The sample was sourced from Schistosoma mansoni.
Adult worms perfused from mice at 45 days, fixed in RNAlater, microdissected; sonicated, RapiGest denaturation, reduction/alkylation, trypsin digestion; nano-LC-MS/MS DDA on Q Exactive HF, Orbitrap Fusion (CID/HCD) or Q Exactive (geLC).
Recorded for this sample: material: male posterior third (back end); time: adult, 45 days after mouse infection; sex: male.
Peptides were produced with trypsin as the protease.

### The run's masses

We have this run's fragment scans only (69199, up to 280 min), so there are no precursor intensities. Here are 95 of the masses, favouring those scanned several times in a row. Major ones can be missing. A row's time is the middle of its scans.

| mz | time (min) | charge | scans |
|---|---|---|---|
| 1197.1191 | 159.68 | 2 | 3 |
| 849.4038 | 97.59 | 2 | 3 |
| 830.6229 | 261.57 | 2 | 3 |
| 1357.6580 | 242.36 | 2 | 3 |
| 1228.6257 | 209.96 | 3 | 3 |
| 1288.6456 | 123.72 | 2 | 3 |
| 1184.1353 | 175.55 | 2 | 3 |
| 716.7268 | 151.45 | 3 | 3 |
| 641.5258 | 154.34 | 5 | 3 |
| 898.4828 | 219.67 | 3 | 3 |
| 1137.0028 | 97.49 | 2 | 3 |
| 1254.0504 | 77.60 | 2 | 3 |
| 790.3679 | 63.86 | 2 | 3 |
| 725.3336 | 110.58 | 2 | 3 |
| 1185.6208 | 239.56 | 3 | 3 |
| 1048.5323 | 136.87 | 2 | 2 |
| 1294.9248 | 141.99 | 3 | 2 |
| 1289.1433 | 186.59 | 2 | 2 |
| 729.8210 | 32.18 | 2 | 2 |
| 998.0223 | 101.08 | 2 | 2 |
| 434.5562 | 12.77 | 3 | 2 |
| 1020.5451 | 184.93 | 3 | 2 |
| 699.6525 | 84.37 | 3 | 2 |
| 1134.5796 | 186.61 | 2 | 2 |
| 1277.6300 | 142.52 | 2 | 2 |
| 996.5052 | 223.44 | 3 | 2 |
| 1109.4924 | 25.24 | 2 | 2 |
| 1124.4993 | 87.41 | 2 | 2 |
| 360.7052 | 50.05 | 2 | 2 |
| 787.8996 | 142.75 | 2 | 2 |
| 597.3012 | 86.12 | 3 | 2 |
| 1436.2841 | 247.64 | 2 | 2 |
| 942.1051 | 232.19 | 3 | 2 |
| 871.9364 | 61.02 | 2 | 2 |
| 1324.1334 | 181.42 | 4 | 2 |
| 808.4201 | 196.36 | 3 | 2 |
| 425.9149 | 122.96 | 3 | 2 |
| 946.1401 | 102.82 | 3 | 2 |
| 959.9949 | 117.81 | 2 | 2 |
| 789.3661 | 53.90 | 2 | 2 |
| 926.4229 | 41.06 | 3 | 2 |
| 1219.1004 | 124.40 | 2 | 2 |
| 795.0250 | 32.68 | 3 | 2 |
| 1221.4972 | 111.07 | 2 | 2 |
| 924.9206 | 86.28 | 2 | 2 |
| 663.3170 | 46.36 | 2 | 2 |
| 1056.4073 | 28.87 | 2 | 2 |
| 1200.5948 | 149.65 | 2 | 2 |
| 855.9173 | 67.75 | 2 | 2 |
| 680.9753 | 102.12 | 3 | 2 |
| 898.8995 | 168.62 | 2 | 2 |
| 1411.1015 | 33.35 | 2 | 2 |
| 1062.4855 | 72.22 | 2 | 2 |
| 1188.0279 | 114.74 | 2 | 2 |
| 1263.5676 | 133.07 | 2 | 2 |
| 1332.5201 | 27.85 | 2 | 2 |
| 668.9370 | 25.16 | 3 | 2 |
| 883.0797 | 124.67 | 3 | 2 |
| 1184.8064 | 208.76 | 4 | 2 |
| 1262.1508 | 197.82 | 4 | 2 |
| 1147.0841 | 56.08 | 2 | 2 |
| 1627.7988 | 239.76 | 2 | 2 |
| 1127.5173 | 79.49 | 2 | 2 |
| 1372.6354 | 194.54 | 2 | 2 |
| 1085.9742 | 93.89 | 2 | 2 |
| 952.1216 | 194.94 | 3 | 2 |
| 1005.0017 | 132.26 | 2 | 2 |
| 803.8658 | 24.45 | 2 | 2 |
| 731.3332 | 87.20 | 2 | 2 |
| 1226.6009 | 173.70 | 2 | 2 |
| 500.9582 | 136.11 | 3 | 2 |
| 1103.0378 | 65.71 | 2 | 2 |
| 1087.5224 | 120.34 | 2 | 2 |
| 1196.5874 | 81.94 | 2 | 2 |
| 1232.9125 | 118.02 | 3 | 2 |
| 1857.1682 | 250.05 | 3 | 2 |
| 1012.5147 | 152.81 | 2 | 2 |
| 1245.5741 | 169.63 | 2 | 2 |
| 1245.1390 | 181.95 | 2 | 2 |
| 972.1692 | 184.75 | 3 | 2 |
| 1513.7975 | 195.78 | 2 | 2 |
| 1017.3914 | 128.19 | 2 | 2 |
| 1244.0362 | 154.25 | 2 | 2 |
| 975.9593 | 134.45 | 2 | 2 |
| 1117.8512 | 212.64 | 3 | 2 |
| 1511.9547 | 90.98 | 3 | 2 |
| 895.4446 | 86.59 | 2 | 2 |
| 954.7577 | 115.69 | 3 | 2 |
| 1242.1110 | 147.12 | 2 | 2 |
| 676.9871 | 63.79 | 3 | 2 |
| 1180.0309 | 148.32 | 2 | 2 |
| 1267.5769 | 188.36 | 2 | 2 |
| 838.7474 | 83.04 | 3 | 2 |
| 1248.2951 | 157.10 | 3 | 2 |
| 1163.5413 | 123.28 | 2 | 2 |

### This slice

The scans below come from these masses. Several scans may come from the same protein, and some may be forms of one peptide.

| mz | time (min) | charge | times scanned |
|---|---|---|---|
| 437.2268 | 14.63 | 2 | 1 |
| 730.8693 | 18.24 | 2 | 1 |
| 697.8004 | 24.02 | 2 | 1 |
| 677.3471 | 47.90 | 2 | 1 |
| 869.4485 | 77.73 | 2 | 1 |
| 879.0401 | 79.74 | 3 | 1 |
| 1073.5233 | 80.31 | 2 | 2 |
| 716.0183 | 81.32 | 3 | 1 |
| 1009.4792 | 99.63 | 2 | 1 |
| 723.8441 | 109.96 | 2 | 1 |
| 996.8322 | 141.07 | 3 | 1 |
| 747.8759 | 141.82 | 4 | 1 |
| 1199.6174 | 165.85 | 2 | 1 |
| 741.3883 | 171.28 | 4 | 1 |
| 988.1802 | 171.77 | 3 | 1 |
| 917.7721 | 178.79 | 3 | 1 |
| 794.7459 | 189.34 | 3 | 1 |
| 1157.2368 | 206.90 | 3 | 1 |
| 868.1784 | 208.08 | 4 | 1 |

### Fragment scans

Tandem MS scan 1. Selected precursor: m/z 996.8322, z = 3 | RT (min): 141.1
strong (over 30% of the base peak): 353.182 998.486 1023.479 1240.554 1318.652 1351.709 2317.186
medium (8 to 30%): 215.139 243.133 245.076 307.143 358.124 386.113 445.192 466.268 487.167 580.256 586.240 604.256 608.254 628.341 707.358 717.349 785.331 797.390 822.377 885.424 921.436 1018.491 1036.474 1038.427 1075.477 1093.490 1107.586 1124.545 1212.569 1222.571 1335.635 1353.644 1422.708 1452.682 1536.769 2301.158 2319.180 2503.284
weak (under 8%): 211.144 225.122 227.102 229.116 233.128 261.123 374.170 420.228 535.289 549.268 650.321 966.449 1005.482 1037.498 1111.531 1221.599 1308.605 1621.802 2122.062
Leading candidate: ELAQQHDVDGFLVGGASLKPEFTEIC[+57.0215]K
Confidence: very strong
From: Triosephosphate isomerase (TPI, P48501)
Assigned peaks:
y2+	307.143
y3+	420.228
y4+	549.268
y5+	650.321
y6+	797.390
y8+	1023.479
y11+	1351.709
y12+	1422.708
y14+	1536.769
b2+	243.133
b6+	707.358
b7+	822.377
b8+	921.436
b9+	1036.474
b10+	1093.490
b11+	1240.554
b12+	1353.644
y8-H2O+	1005.482
b2-H2O+	225.122
b10-H2O+	1075.477
b11-H2O+	1222.571
b12-H2O+	1335.635
a2+	215.139
a11+	1212.569
internal-PEF	374.170
internal-PEFTE	604.256
internal-PEFTEI	717.349

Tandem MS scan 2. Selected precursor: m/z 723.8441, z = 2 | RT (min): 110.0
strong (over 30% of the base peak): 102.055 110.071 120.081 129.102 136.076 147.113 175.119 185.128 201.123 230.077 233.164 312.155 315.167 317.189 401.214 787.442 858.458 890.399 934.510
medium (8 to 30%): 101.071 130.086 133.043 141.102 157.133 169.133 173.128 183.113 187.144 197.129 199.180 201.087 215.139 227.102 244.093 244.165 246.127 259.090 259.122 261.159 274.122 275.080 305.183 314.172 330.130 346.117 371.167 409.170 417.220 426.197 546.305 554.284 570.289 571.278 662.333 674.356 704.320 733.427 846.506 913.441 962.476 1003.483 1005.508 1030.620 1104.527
Leading candidate: DNLTLWTSDPER
Confidence: very strong
From: 14-3-3 epsilon (Q9U491)
Assigned peaks:
y1+	175.119
y3+	401.214
y6+	704.320
y7+	890.399
y8+	1003.483
y9+	1104.527
b2+	230.077
b4-H2O+	426.197
b8-H2O+	913.441
a3+	315.167
Imm-E	102.055

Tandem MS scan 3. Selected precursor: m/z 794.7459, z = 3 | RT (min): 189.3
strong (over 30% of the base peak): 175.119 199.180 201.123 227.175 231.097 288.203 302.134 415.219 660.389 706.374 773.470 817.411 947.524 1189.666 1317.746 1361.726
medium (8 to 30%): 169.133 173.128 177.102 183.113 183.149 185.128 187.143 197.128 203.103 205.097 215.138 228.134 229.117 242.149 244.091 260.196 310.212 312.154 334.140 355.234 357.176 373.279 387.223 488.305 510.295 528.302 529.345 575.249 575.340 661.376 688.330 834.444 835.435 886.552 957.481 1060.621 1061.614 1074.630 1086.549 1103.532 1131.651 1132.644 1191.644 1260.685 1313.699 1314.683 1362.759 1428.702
Leading candidate: LDQLSEESYKDSTLIMQLLR
Confidence: very strong
From: 14-3-3 epsilon (Q9U491)
Assigned peaks:
y1+	175.119
y2+	288.203
y4+	529.345
y5+	660.389
y6+	773.470
y7+	886.552
y9+	1074.630
y10+	1189.666
y11+	1317.746
b2+	229.117
b3+	357.176
a2+	201.123
internal-QLL	355.234
Probably co-isolated: LITEAIIQMSDILK, 2+, precursor 794.45. Ions: b2+ 227.175, y2+ 260.196, y3+ 373.279, y4+ 488.305, b5+ 528.302, y5+ 575.340, y6+ 706.374, y8+ 947.524, y11+ 1260.685, y12+ 1361.726

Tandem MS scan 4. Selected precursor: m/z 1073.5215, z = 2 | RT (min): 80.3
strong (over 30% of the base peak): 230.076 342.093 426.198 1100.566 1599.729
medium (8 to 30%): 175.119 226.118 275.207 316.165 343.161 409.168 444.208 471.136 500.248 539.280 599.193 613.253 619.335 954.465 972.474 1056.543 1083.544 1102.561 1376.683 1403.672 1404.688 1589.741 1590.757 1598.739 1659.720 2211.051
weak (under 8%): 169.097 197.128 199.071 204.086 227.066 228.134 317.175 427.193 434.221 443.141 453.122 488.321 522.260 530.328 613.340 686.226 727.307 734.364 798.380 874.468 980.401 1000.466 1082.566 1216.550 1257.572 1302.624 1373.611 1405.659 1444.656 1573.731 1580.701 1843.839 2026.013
Compared with scan 2, the neutral mass is about 699.35 Da heavier. The peaks in common include that scan's b2+. Shifted by that mass: scan 2's y1+ to 874.468 (y7+ here), y3+ to 1100.566 (y9+ here), y6+ to 1403.672 (y12+ here), y7+ to 1589.741 (y13+ here).
Leading candidate: DNLTLWTSDPERDDNVKK
Confidence: very strong
From: 14-3-3 epsilon (Q9U491)
Assigned peaks:
y2+	275.207
y4+	488.321
y7+	874.468
y9+	1100.566
y11+	1302.624
y12+	1403.672
y13+	1589.741
b2+	230.076
b3+	343.161
b4+	444.208
b17++	1000.466
y9-NH3+	1083.544
b4-H2O+	426.198
b5-H2O+	539.280
internal-PERDD	613.253
y13+ 13C	1590.757

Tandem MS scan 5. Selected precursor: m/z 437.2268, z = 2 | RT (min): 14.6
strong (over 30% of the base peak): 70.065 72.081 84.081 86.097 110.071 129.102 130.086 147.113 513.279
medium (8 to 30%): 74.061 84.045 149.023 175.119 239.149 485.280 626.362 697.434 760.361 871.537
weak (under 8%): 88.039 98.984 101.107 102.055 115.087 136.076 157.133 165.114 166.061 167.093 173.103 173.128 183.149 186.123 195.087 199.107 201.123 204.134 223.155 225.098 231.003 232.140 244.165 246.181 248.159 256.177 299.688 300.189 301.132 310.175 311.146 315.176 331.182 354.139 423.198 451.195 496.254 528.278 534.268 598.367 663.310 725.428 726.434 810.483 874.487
Leading candidate: LPESHYK
Confidence: strong
From: Doublecortin domain-containing protein (A0A3Q0KS32)
Assigned peaks:
y1+	147.113
y2+	310.175
y4+	534.268
y5+	663.310
y6+	760.361
y1-H2O+	129.102
y1-NH3+	130.086
a2+	183.149
internal-ESH	354.139
internal-PESH	451.195
Imm-P	70.065
Imm-E-H2O	84.045
Imm-K-NH3	84.081
Imm-L/I	86.097
Imm-K	101.107
Imm-E	102.055
Imm-H	110.071
Imm-Y	136.076

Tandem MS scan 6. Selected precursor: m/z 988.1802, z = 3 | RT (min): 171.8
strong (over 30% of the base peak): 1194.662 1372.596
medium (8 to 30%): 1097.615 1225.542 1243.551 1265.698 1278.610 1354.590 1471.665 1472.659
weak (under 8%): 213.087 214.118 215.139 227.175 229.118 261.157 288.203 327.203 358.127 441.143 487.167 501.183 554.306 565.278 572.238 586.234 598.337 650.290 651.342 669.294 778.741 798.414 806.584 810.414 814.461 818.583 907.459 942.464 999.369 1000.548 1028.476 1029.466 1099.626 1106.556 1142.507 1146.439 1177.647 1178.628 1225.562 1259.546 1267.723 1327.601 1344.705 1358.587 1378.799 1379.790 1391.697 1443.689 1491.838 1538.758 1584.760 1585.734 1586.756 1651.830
Leading candidate: LLSEAHFDDNTEVLIAPPSVFLHEIR
Confidence: very strong
From: Triosephosphate isomerase (TPI, P48501)
Assigned peaks:
y2+	288.203
y4+	554.306
y6+	814.461
y8+	1000.548
y9+	1097.615
y10+	1194.662
y11+	1265.698
y12+	1378.799
b2+	227.175
b6+	651.342
b7+	798.414
b9+	1028.476
b10+	1142.507
b11+	1243.551
b12+	1372.596
b13+	1471.665
b14+	1584.760
y10-NH3+	1177.647
b11-H2O+	1225.542
b12-H2O+	1354.590
internal-EV	229.118
b13+ 13C	1472.659

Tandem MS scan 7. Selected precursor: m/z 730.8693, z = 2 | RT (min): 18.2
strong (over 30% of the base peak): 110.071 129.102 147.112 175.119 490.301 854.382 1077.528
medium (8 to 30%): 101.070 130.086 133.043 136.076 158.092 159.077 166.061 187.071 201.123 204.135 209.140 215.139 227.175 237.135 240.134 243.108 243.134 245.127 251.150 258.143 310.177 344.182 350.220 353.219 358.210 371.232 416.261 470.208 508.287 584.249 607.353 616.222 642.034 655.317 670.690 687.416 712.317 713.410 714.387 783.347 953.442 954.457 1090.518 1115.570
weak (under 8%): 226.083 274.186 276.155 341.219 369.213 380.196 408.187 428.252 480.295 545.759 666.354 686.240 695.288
Leading candidate: KEIHVAAQNC[+57.0215]YK
Confidence: very strong
From: Triosephosphate isomerase (TPI, P48501)
Assigned peaks:
y1+	147.112
y2+	310.177
y3+	470.208
y4+	584.249
y5+	712.317
y6+	783.347
y7+	854.382
y8+	953.442
y9+	1090.518
y9++	545.759
b2+	258.143
b3+	371.232
b4+	508.287
b5+	607.353
y1-H2O+	129.102
y1-NH3+	130.086
y5-NH3+	695.288
b2-H2O+	240.134
b3-H2O+	353.219
a4+	480.295
internal-IHV	350.220
Imm-Q	101.070
Imm-H	110.071
Imm-C(cam)	133.043
Imm-Y	136.076

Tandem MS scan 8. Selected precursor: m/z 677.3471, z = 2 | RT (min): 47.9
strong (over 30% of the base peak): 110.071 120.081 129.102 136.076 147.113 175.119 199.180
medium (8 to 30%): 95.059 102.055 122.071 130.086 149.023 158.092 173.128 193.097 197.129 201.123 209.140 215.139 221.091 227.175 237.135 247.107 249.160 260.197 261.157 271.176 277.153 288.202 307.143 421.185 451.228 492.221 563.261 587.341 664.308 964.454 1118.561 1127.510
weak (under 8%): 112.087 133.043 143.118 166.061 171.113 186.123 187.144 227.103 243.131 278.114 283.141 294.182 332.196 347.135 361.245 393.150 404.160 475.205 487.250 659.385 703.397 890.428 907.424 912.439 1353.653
Leading candidate: IIYGGSVTAANC[+57.0215]K
Confidence: very strong
From: Triosephosphate isomerase (TPI, P48501)
Assigned peaks:
y1+	147.113
y2+	307.143
y3+	421.185
y4+	492.221
y5+	563.261
y6+	664.308
y9+	907.424
y10+	964.454
y11+	1127.510
b2+	227.175
y1-H2O+	129.102
y1-NH3+	130.086
y3-NH3+	404.160
a2+	199.180
internal-YGG	278.114
Imm-C(cam)	133.043
Imm-Y	136.076

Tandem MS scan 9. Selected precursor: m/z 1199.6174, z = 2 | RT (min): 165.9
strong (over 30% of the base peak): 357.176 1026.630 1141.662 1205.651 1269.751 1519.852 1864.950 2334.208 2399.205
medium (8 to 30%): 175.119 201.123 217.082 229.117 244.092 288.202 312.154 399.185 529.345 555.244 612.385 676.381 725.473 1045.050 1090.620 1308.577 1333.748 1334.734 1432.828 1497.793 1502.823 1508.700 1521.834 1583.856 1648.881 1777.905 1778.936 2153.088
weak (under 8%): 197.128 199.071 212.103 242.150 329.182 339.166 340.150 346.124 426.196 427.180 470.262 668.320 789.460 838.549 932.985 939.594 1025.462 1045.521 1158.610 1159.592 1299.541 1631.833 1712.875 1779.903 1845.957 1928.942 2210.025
Relative to scan 3, this peptide measures about 16.00 Da heavier. Shared peaks include that scan's b2+, b3+, y1+, y2+ and y4+. Moved by the same mass: scan 3's y5+ to 676.381, y6+ to 789.460, y9+ to 1090.620, y10+ to 1205.651, y11+ to 1333.748.
Leading candidate: LDQLSEESYKDSTLIM[+15.9949]QLLR
Confidence: very strong
From: 14-3-3 epsilon (Q9U491)
Assigned peaks:
y1+	175.119
y2+	288.202
y4+	529.345
y5+	676.381
y6+	789.460
y9+	1090.620
y10+	1205.651
y11+	1333.748
y13+	1583.856
y14+	1712.875
y16+	1928.942
b2+	229.117
b3+	357.176
b4+	470.262
b11+	1308.577
y5-CH4SO+	612.385
y7-CH4SO+	838.549
y8-CH4SO+	939.594
y9-CH4SO+	1026.630
y11-CH4SO+	1269.751
y13-CH4SO+	1519.852
y14-CH4SO+	1648.881
y16-CH4SO+	1864.950
y18-NH3+	2153.088
b3-H2O+	339.166
b3-NH3+	340.150
b6-H2O+	668.320
a2+	201.123
a3+	329.182
internal-SEE	346.124

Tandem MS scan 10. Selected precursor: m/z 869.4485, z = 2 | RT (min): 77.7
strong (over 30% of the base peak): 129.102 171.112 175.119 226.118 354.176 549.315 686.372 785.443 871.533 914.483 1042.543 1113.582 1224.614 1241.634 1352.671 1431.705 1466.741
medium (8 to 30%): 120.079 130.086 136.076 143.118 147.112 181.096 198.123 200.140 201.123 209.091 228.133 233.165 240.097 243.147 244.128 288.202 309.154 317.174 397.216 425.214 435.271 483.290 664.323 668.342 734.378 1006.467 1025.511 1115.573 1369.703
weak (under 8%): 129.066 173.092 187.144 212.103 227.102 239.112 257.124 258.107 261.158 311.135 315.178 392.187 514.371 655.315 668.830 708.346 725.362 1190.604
Leading candidate: VATPQQAQEVHNFLR
Confidence: strong
From: Triosephosphate isomerase (TPI, P48501)
Assigned peaks:
y1+	175.119
y2+	288.202
y3+	435.271
y4+	549.315
y5+	686.372
y6+	785.443
y7+	914.483
y8+	1042.543
y9+	1113.582
y10+	1241.634
y11+	1369.703
y12+	1466.741
b2+	171.112
y8-NH3+	1025.511
y10-NH3+	1224.614
y11-NH3+	1352.671
y12-NH3++	725.362
a2+	143.118
internal-AT	173.092
internal-PQ-CO	198.123
internal-PQ	226.118
internal-FL-CO	233.165
internal-QE-H2O	240.097
internal-QQ	257.124
internal-QE	258.107
internal-FL	261.158
internal-PQQ	354.176
internal-PQQA	425.214
Imm-F	120.079

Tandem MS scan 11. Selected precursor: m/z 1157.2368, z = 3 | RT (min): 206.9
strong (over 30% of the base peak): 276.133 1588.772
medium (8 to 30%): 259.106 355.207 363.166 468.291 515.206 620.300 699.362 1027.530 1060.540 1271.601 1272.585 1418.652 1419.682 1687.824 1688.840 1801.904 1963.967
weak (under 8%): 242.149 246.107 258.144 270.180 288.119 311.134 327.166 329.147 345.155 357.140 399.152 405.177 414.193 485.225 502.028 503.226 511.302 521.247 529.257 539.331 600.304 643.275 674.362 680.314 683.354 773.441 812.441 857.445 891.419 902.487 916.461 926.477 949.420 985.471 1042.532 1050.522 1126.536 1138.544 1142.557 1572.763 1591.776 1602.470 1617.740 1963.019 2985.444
Leading candidate: FQSSAVSALQEASEAYLVGLFEDTNLC[+57.0215]AIHAK
Confidence: very strong
From: a variant or close relative of Histone H3 (C4QJB5)
Assigned peaks:
y3+	355.207
y4+	468.291
y5+	539.331
y6+	699.362
y7+	812.441
y8+	926.477
y9+	1027.530
y10+	1142.557
y11+	1271.601
y12+	1418.652
y14+	1588.772
y15+	1687.824
y17+	1963.967
b2+	276.133
b3+	363.166
b6+	620.300
b2-NH3+	259.106
b3-H2O+	345.155
b5-H2O+	503.226
internal-LQ	242.149
internal-SSA	246.107
internal-SAV	258.144
internal-LVG	270.180
internal-EAS	288.119
internal-QEA-H2O	311.134
internal-QEA	329.147
y15+ 13C	1688.840

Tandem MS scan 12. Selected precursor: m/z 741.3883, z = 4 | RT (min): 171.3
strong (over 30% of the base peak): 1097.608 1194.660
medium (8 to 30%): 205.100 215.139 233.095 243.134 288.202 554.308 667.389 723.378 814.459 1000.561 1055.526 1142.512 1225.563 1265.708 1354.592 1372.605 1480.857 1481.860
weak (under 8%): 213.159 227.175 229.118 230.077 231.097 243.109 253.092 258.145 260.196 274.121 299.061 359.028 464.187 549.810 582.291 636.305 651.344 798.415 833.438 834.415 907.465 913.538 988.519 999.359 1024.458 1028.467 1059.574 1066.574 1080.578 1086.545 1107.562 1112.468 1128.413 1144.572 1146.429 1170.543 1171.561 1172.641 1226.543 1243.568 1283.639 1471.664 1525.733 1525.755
Same neutral mass as scan 6, at another charge and at about the same time. The peaks in common include that scan's b13+, y2+, y4+, y6+, y8+, y9+, y10+ and y11+.
Leading candidate: LLSEAHFDDNTEVLIAPPSVFLHEIR
Confidence: very strong
From: Triosephosphate isomerase (TPI, P48501)
Assigned peaks:
y2+	288.202
y4+	554.308
y5+	667.389
y6+	814.459
y7+	913.538
y8+	1000.561
y9+	1097.608
y10+	1194.660
y11+	1265.708
b2+	227.175
b6+	651.344
b7+	798.415
b9+	1028.467
b10+	1142.512
b11+	1243.568
b12+	1372.605
b13+	1471.664
y9-NH3+	1080.578
b11-H2O+	1225.563
b11-NH3+	1226.543
b12-H2O+	1354.592
internal-VL	213.159
internal-EI-CO	215.139
internal-EV	229.118
internal-DN	230.077
internal-TE	231.097
internal-EI	243.134

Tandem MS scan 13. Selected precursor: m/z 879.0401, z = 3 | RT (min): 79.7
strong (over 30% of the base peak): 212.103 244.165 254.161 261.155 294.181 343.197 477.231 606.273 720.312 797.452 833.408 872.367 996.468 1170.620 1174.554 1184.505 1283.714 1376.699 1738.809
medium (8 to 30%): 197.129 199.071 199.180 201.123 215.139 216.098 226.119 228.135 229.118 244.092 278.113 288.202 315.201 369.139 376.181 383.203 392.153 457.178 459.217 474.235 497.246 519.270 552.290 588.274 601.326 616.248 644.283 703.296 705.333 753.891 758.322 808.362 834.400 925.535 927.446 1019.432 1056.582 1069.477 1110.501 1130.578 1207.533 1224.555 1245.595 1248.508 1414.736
Leading candidate: RPENM[+15.9949]NNFNDYNNYINETDNK
Confidence: very strong
From: Doublecortin domain-containing protein (A0A3Q0KS32)
Assigned peaks:
y2+	261.155
y3+	376.181
y4+	477.231
y5+	606.273
y6+	720.312
y7+	833.408
y8+	996.468
y9+	1110.501
y10+	1224.555
b2+	254.161
b3+	383.203
b4+	497.246
b5+	644.283
b6+	758.322
b7+	872.367
b8+	1019.432
b10+	1248.508
y4-H2O+	459.217
y5-H2O+	588.274
y6-NH3+	703.296
y10-NH3+	1207.533
b9-CH4SO+	1069.477
b10-CH4SO+	1184.505
b10-NH3++	616.248
internal-YNN	392.153

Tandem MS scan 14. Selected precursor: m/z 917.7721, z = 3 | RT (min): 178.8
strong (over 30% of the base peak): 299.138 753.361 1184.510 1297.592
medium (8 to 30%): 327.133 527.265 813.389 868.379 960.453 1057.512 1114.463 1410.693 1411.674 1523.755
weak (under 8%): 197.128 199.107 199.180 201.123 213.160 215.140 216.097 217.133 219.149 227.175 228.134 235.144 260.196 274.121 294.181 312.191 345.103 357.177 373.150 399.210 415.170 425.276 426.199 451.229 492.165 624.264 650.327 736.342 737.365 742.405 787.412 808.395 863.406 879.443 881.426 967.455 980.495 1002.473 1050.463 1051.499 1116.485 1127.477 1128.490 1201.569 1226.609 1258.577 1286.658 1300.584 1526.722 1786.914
Leading candidate: YYVFDNDPTILILGC[+57.0215]VDPEQHSR
Confidence: very strong
From: Doublecortin domain-containing protein (A0A3Q0KS32)
Assigned peaks:
y3+	399.210
y4+	527.265
y6+	753.361
y7+	868.379
y8+	967.455
y9+	1127.477
y10+	1184.510
y11+	1297.592
y12+	1410.693
y13+	1523.755
b2+	327.133
b3+	426.199
y6-NH3+	736.342
a2+	299.138
internal-TI-H2O	197.128
internal-PT	199.107
internal-IL-CO	199.180
internal-TI	215.140
internal-IL	227.175
internal-PTI-H2O	294.181
internal-PTI	312.191
internal-DND	345.103
internal-PTIL	425.276

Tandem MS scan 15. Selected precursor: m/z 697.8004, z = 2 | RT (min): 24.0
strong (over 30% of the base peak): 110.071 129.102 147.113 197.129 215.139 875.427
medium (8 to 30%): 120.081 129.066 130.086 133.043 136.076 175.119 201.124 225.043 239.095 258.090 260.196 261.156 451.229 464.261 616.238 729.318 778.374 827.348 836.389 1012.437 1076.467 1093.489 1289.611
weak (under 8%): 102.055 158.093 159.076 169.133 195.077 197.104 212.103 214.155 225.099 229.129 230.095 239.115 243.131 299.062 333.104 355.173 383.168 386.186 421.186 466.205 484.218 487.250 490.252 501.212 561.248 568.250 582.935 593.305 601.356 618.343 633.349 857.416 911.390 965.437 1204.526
Leading candidate: SASHTVEDFC[+57.0215]NK
Confidence: very strong
From: Developmentally-regulated GTP-binding protein 1 (A0A3Q0KT52)
Assigned peaks:
y1+	147.113
y2+	261.156
y3+	421.186
y4+	568.250
y7+	911.390
y8+	1012.437
b2+	159.076
b4+	383.168
b5+	484.218
b8+	827.348
y1-H2O+	129.102
y1-NH3+	130.086
b5-H2O+	466.205
b11-NH3++	616.238
a4+	355.173
Imm-E	102.055
Imm-H	110.071
Imm-F	120.081
Imm-C(cam)	133.043

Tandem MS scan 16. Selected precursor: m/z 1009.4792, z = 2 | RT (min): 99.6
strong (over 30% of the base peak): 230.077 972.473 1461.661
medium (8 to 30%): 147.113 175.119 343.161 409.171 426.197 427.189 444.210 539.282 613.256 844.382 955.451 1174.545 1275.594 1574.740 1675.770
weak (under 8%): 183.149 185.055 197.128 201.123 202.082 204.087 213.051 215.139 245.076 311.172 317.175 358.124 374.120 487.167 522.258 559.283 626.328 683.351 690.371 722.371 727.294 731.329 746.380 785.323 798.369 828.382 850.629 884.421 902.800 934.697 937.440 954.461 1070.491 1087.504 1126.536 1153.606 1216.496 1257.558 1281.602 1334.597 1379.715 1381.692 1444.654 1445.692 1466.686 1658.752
Compared with scan 4, this peptide measures about 128.08 Da lighter. Recurring here: scan 4's b2+, b3+ and b4+. Moved by the same mass: that scan's y7+ to 746.380 (y6+ here), y9+ to 972.473 (y8+ here), y11+ to 1174.545 (y10+ here), y12+ to 1275.594 (y11+ here), y13+ to 1461.661 (y12+ here).
Leading candidate: DNLTLWTSDPERDDNVK
Confidence: very strong
From: 14-3-3 epsilon (Q9U491)
Assigned peaks:
y1+	147.113
y6+	746.380
y8+	972.473
y9+	1087.504
y10+	1174.545
y11+	1275.594
y12+	1461.661
y12++	731.329
y13+	1574.740
y14+	1675.770
b2+	230.077
b3+	343.161
b4+	444.210
b14+	1658.752
y8-H2O+	954.461
y8-NH3+	955.451
y9-NH3+	1070.491
y11-H2O+	1257.558
y12-NH3+	1444.654
b2-NH3+	213.051
b4-H2O+	426.197
b4-NH3+	427.189
b5-H2O+	539.282
a2+	202.082
internal-LT-H2O	197.128
internal-LT	215.139
internal-PERDD	613.256

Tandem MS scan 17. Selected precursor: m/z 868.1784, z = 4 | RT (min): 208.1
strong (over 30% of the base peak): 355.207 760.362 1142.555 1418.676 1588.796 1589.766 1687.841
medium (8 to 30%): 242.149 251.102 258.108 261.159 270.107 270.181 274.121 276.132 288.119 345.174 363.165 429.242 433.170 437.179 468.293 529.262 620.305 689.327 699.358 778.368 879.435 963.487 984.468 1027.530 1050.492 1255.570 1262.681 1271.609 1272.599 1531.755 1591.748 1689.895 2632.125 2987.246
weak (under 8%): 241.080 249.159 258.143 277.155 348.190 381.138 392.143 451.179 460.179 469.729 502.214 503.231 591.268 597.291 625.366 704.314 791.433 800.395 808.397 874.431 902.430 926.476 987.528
The same neutral mass as scan 11, in a different charge state. Shared peaks include that scan's y6+, y8+, y9+, y10+, y11+, y12+, y14+ and y15+.
Leading candidate: FQSSAVSALQEASEAYLVGLFEDTNLC[+57.0215]AIHAK
Confidence: strong
From: a variant or close relative of Histone H3 (C4QJB5)
Assigned peaks:
y3+	355.207
y4+	468.293
y6+	699.358
y8+	926.476
y9+	1027.530
y10+	1142.555
y11+	1271.609
y12+	1418.676
y13+	1531.755
y14+	1588.796
y15+	1687.841
b2+	276.132
b3+	363.165
b6+	620.305
b8+	778.368
b4-NH3+	433.170
b5-H2O+	503.231
b7-H2O+	689.327
b8-H2O+	760.362
b9-NH3+	874.431
internal-LQ	242.149
internal-YL-CO	249.159
internal-QE	258.108
internal-SAV	258.143
internal-LF	261.159
internal-EAS-H2O	270.107
internal-LVG	270.181
internal-LC[+57.0215]	274.121
internal-YL	277.155
internal-EAS	288.119
internal-SSAV	345.174
internal-AYL	348.190
internal-FED	392.143
internal-SEAY	451.179

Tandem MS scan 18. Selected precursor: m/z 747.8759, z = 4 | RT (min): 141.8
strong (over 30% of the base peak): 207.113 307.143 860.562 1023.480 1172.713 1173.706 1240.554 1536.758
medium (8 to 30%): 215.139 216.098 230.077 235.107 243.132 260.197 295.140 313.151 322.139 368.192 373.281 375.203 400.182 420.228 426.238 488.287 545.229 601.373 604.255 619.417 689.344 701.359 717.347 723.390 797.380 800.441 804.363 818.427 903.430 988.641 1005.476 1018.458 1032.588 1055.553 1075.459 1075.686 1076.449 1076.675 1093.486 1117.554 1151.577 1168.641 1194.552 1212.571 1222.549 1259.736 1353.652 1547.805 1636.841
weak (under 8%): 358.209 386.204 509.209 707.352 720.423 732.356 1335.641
Same neutral mass as scan 1, at another charge. Recurring here: scan 1's b10+, b11+, b12+, y2+, y3+, y6+, y8+ and y14+.
Leading candidate: ELAQQHDVDGFLVGGASLKPEFTEIC[+57.0215]K
Confidence: strong
From: Triosephosphate isomerase (TPI, P48501)
Assigned peaks:
y2+	307.143
y3+	420.228
y6+	797.380
y8+	1023.480
y9+	1151.577
y14+	1536.758
y15++	818.427
b2+	243.132
b6+	707.352
b10+	1093.486
b11+	1240.554
b12+	1353.652
y8-H2O+	1005.476
b6-H2O+	689.344
b7-H2O+	804.363
b8-H2O+	903.430
b9-H2O+	1018.458
b10-H2O+	1075.459
b10-NH3+	1076.449
b11-H2O+	1222.549
b12-H2O+	1335.641
a2+	215.139
internal-GAS	216.098
internal-QQHD	509.209
internal-PEFTEI	717.347

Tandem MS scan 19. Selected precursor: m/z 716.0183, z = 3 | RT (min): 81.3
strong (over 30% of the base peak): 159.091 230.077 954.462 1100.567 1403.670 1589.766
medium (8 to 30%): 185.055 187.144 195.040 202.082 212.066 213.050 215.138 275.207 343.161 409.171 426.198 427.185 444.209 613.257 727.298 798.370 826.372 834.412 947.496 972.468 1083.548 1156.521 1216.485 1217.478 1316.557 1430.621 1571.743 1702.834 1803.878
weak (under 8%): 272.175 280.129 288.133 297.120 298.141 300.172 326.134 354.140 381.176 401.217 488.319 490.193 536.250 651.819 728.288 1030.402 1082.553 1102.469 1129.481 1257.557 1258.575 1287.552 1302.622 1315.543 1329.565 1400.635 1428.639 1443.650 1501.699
Same neutral mass as scan 4, in a different charge state. The peaks in common include scan 4's b3+, b4+, y2+, y4+, y9+, y11+, y12+ and y13+.
Leading candidate: DNLTLWTSDPERDDNVKK
Confidence: very strong
From: 14-3-3 epsilon (Q9U491)
Assigned peaks:
y2+	275.207
y4+	488.319
y9+	1100.567
y11+	1302.622
y11++	651.819
y12+	1403.670
y13+	1589.766
y14+	1702.834
y15+	1803.878
b2+	230.077
b3+	343.161
b4+	444.209
y9-H2O+	1082.553
y9-NH3+	1083.548
y13-H2O+	1571.743
b2-H2O+	212.066
b2-NH3+	213.050
b3-NH3+	326.134
b4-H2O+	426.198
b4-NH3+	427.185
a2+	202.082
internal-LT-CO	187.144
internal-LT	215.138
internal-LW-CO	272.175
internal-WT	288.133
internal-LW	300.172
internal-TLW	401.217
internal-WTSD	490.193
internal-PERDD	613.257
internal-PERDDN	727.298
Imm-W	159.091

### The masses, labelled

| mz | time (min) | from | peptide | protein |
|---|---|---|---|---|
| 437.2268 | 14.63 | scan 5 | LPESHYK | Doublecortin domain-containing protein (A0A3Q0KS32) |
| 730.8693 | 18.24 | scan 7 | KEIHVAAQNC[+57.0215]YK | TPI |
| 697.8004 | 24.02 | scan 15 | SASHTVEDFC[+57.0215]NK | Developmentally-regulated GTP-binding protein 1 (A0A3Q0KT52) |
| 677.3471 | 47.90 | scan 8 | IIYGGSVTAANC[+57.0215]K | TPI |
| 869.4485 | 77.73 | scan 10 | VATPQQAQEVHNFLR | TPI |
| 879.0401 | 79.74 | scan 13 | RPENM[+15.9949]NNFNDYNNYINETDNK | Doublecortin domain-containing protein (A0A3Q0KS32) |
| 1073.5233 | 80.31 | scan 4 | DNLTLWTSDPERDDNVKK | 14-3-3 epsilon (Q9U491) |
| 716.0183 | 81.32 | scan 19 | DNLTLWTSDPERDDNVKK | 14-3-3 epsilon (Q9U491) |
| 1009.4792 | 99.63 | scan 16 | DNLTLWTSDPERDDNVK | 14-3-3 epsilon (Q9U491) |
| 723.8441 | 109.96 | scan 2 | DNLTLWTSDPER | 14-3-3 epsilon (Q9U491) |
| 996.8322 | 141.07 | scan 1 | ELAQQHDVDGFLVGGASLKPEFTEIC[+57.0215]K | TPI |
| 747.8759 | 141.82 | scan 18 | ELAQQHDVDGFLVGGASLKPEFTEIC[+57.0215]K | TPI |
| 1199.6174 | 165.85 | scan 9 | LDQLSEESYKDSTLIM[+15.9949]QLLR | 14-3-3 epsilon (Q9U491) |
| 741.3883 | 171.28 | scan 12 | LLSEAHFDDNTEVLIAPPSVFLHEIR | TPI |
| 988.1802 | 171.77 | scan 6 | LLSEAHFDDNTEVLIAPPSVFLHEIR | TPI |
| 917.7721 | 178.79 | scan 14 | YYVFDNDPTILILGC[+57.0215]VDPEQHSR | Doublecortin domain-containing protein (A0A3Q0KS32) |
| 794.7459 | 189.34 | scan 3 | LDQLSEESYKDSTLIMQLLR | 14-3-3 epsilon (Q9U491) |
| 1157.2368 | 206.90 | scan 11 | FQSSAVSALQEASEAYLVGLFEDTNLC[+57.0215]AIHAK | a variant or close relative of Histone H3 (C4QJB5) |
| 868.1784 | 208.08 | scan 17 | FQSSAVSALQEASEAYLVGLFEDTNLC[+57.0215]AIHAK | a variant or close relative of Histone H3 (C4QJB5) |

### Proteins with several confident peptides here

- Scans 1, 6, 7, 8, 10, 12 and 18: 5 peptides of Triosephosphate isomerase (TPI, P48501). These scans cover residues 28-53, 58-69, 179-193 and 210-249 of its 253 residues.
- Scans 2, 3, 4, 9, 16 and 19: 4 peptides of 14-3-3 epsilon (Q9U491). These scans cover residues 206-243 of its 249 residues.
- Scans 5, 13 and 14: 3 peptides of Doublecortin domain-containing protein (A0A3Q0KS32). These scans cover residues 92-114, 121-127 and 365-385 of its 409 residues.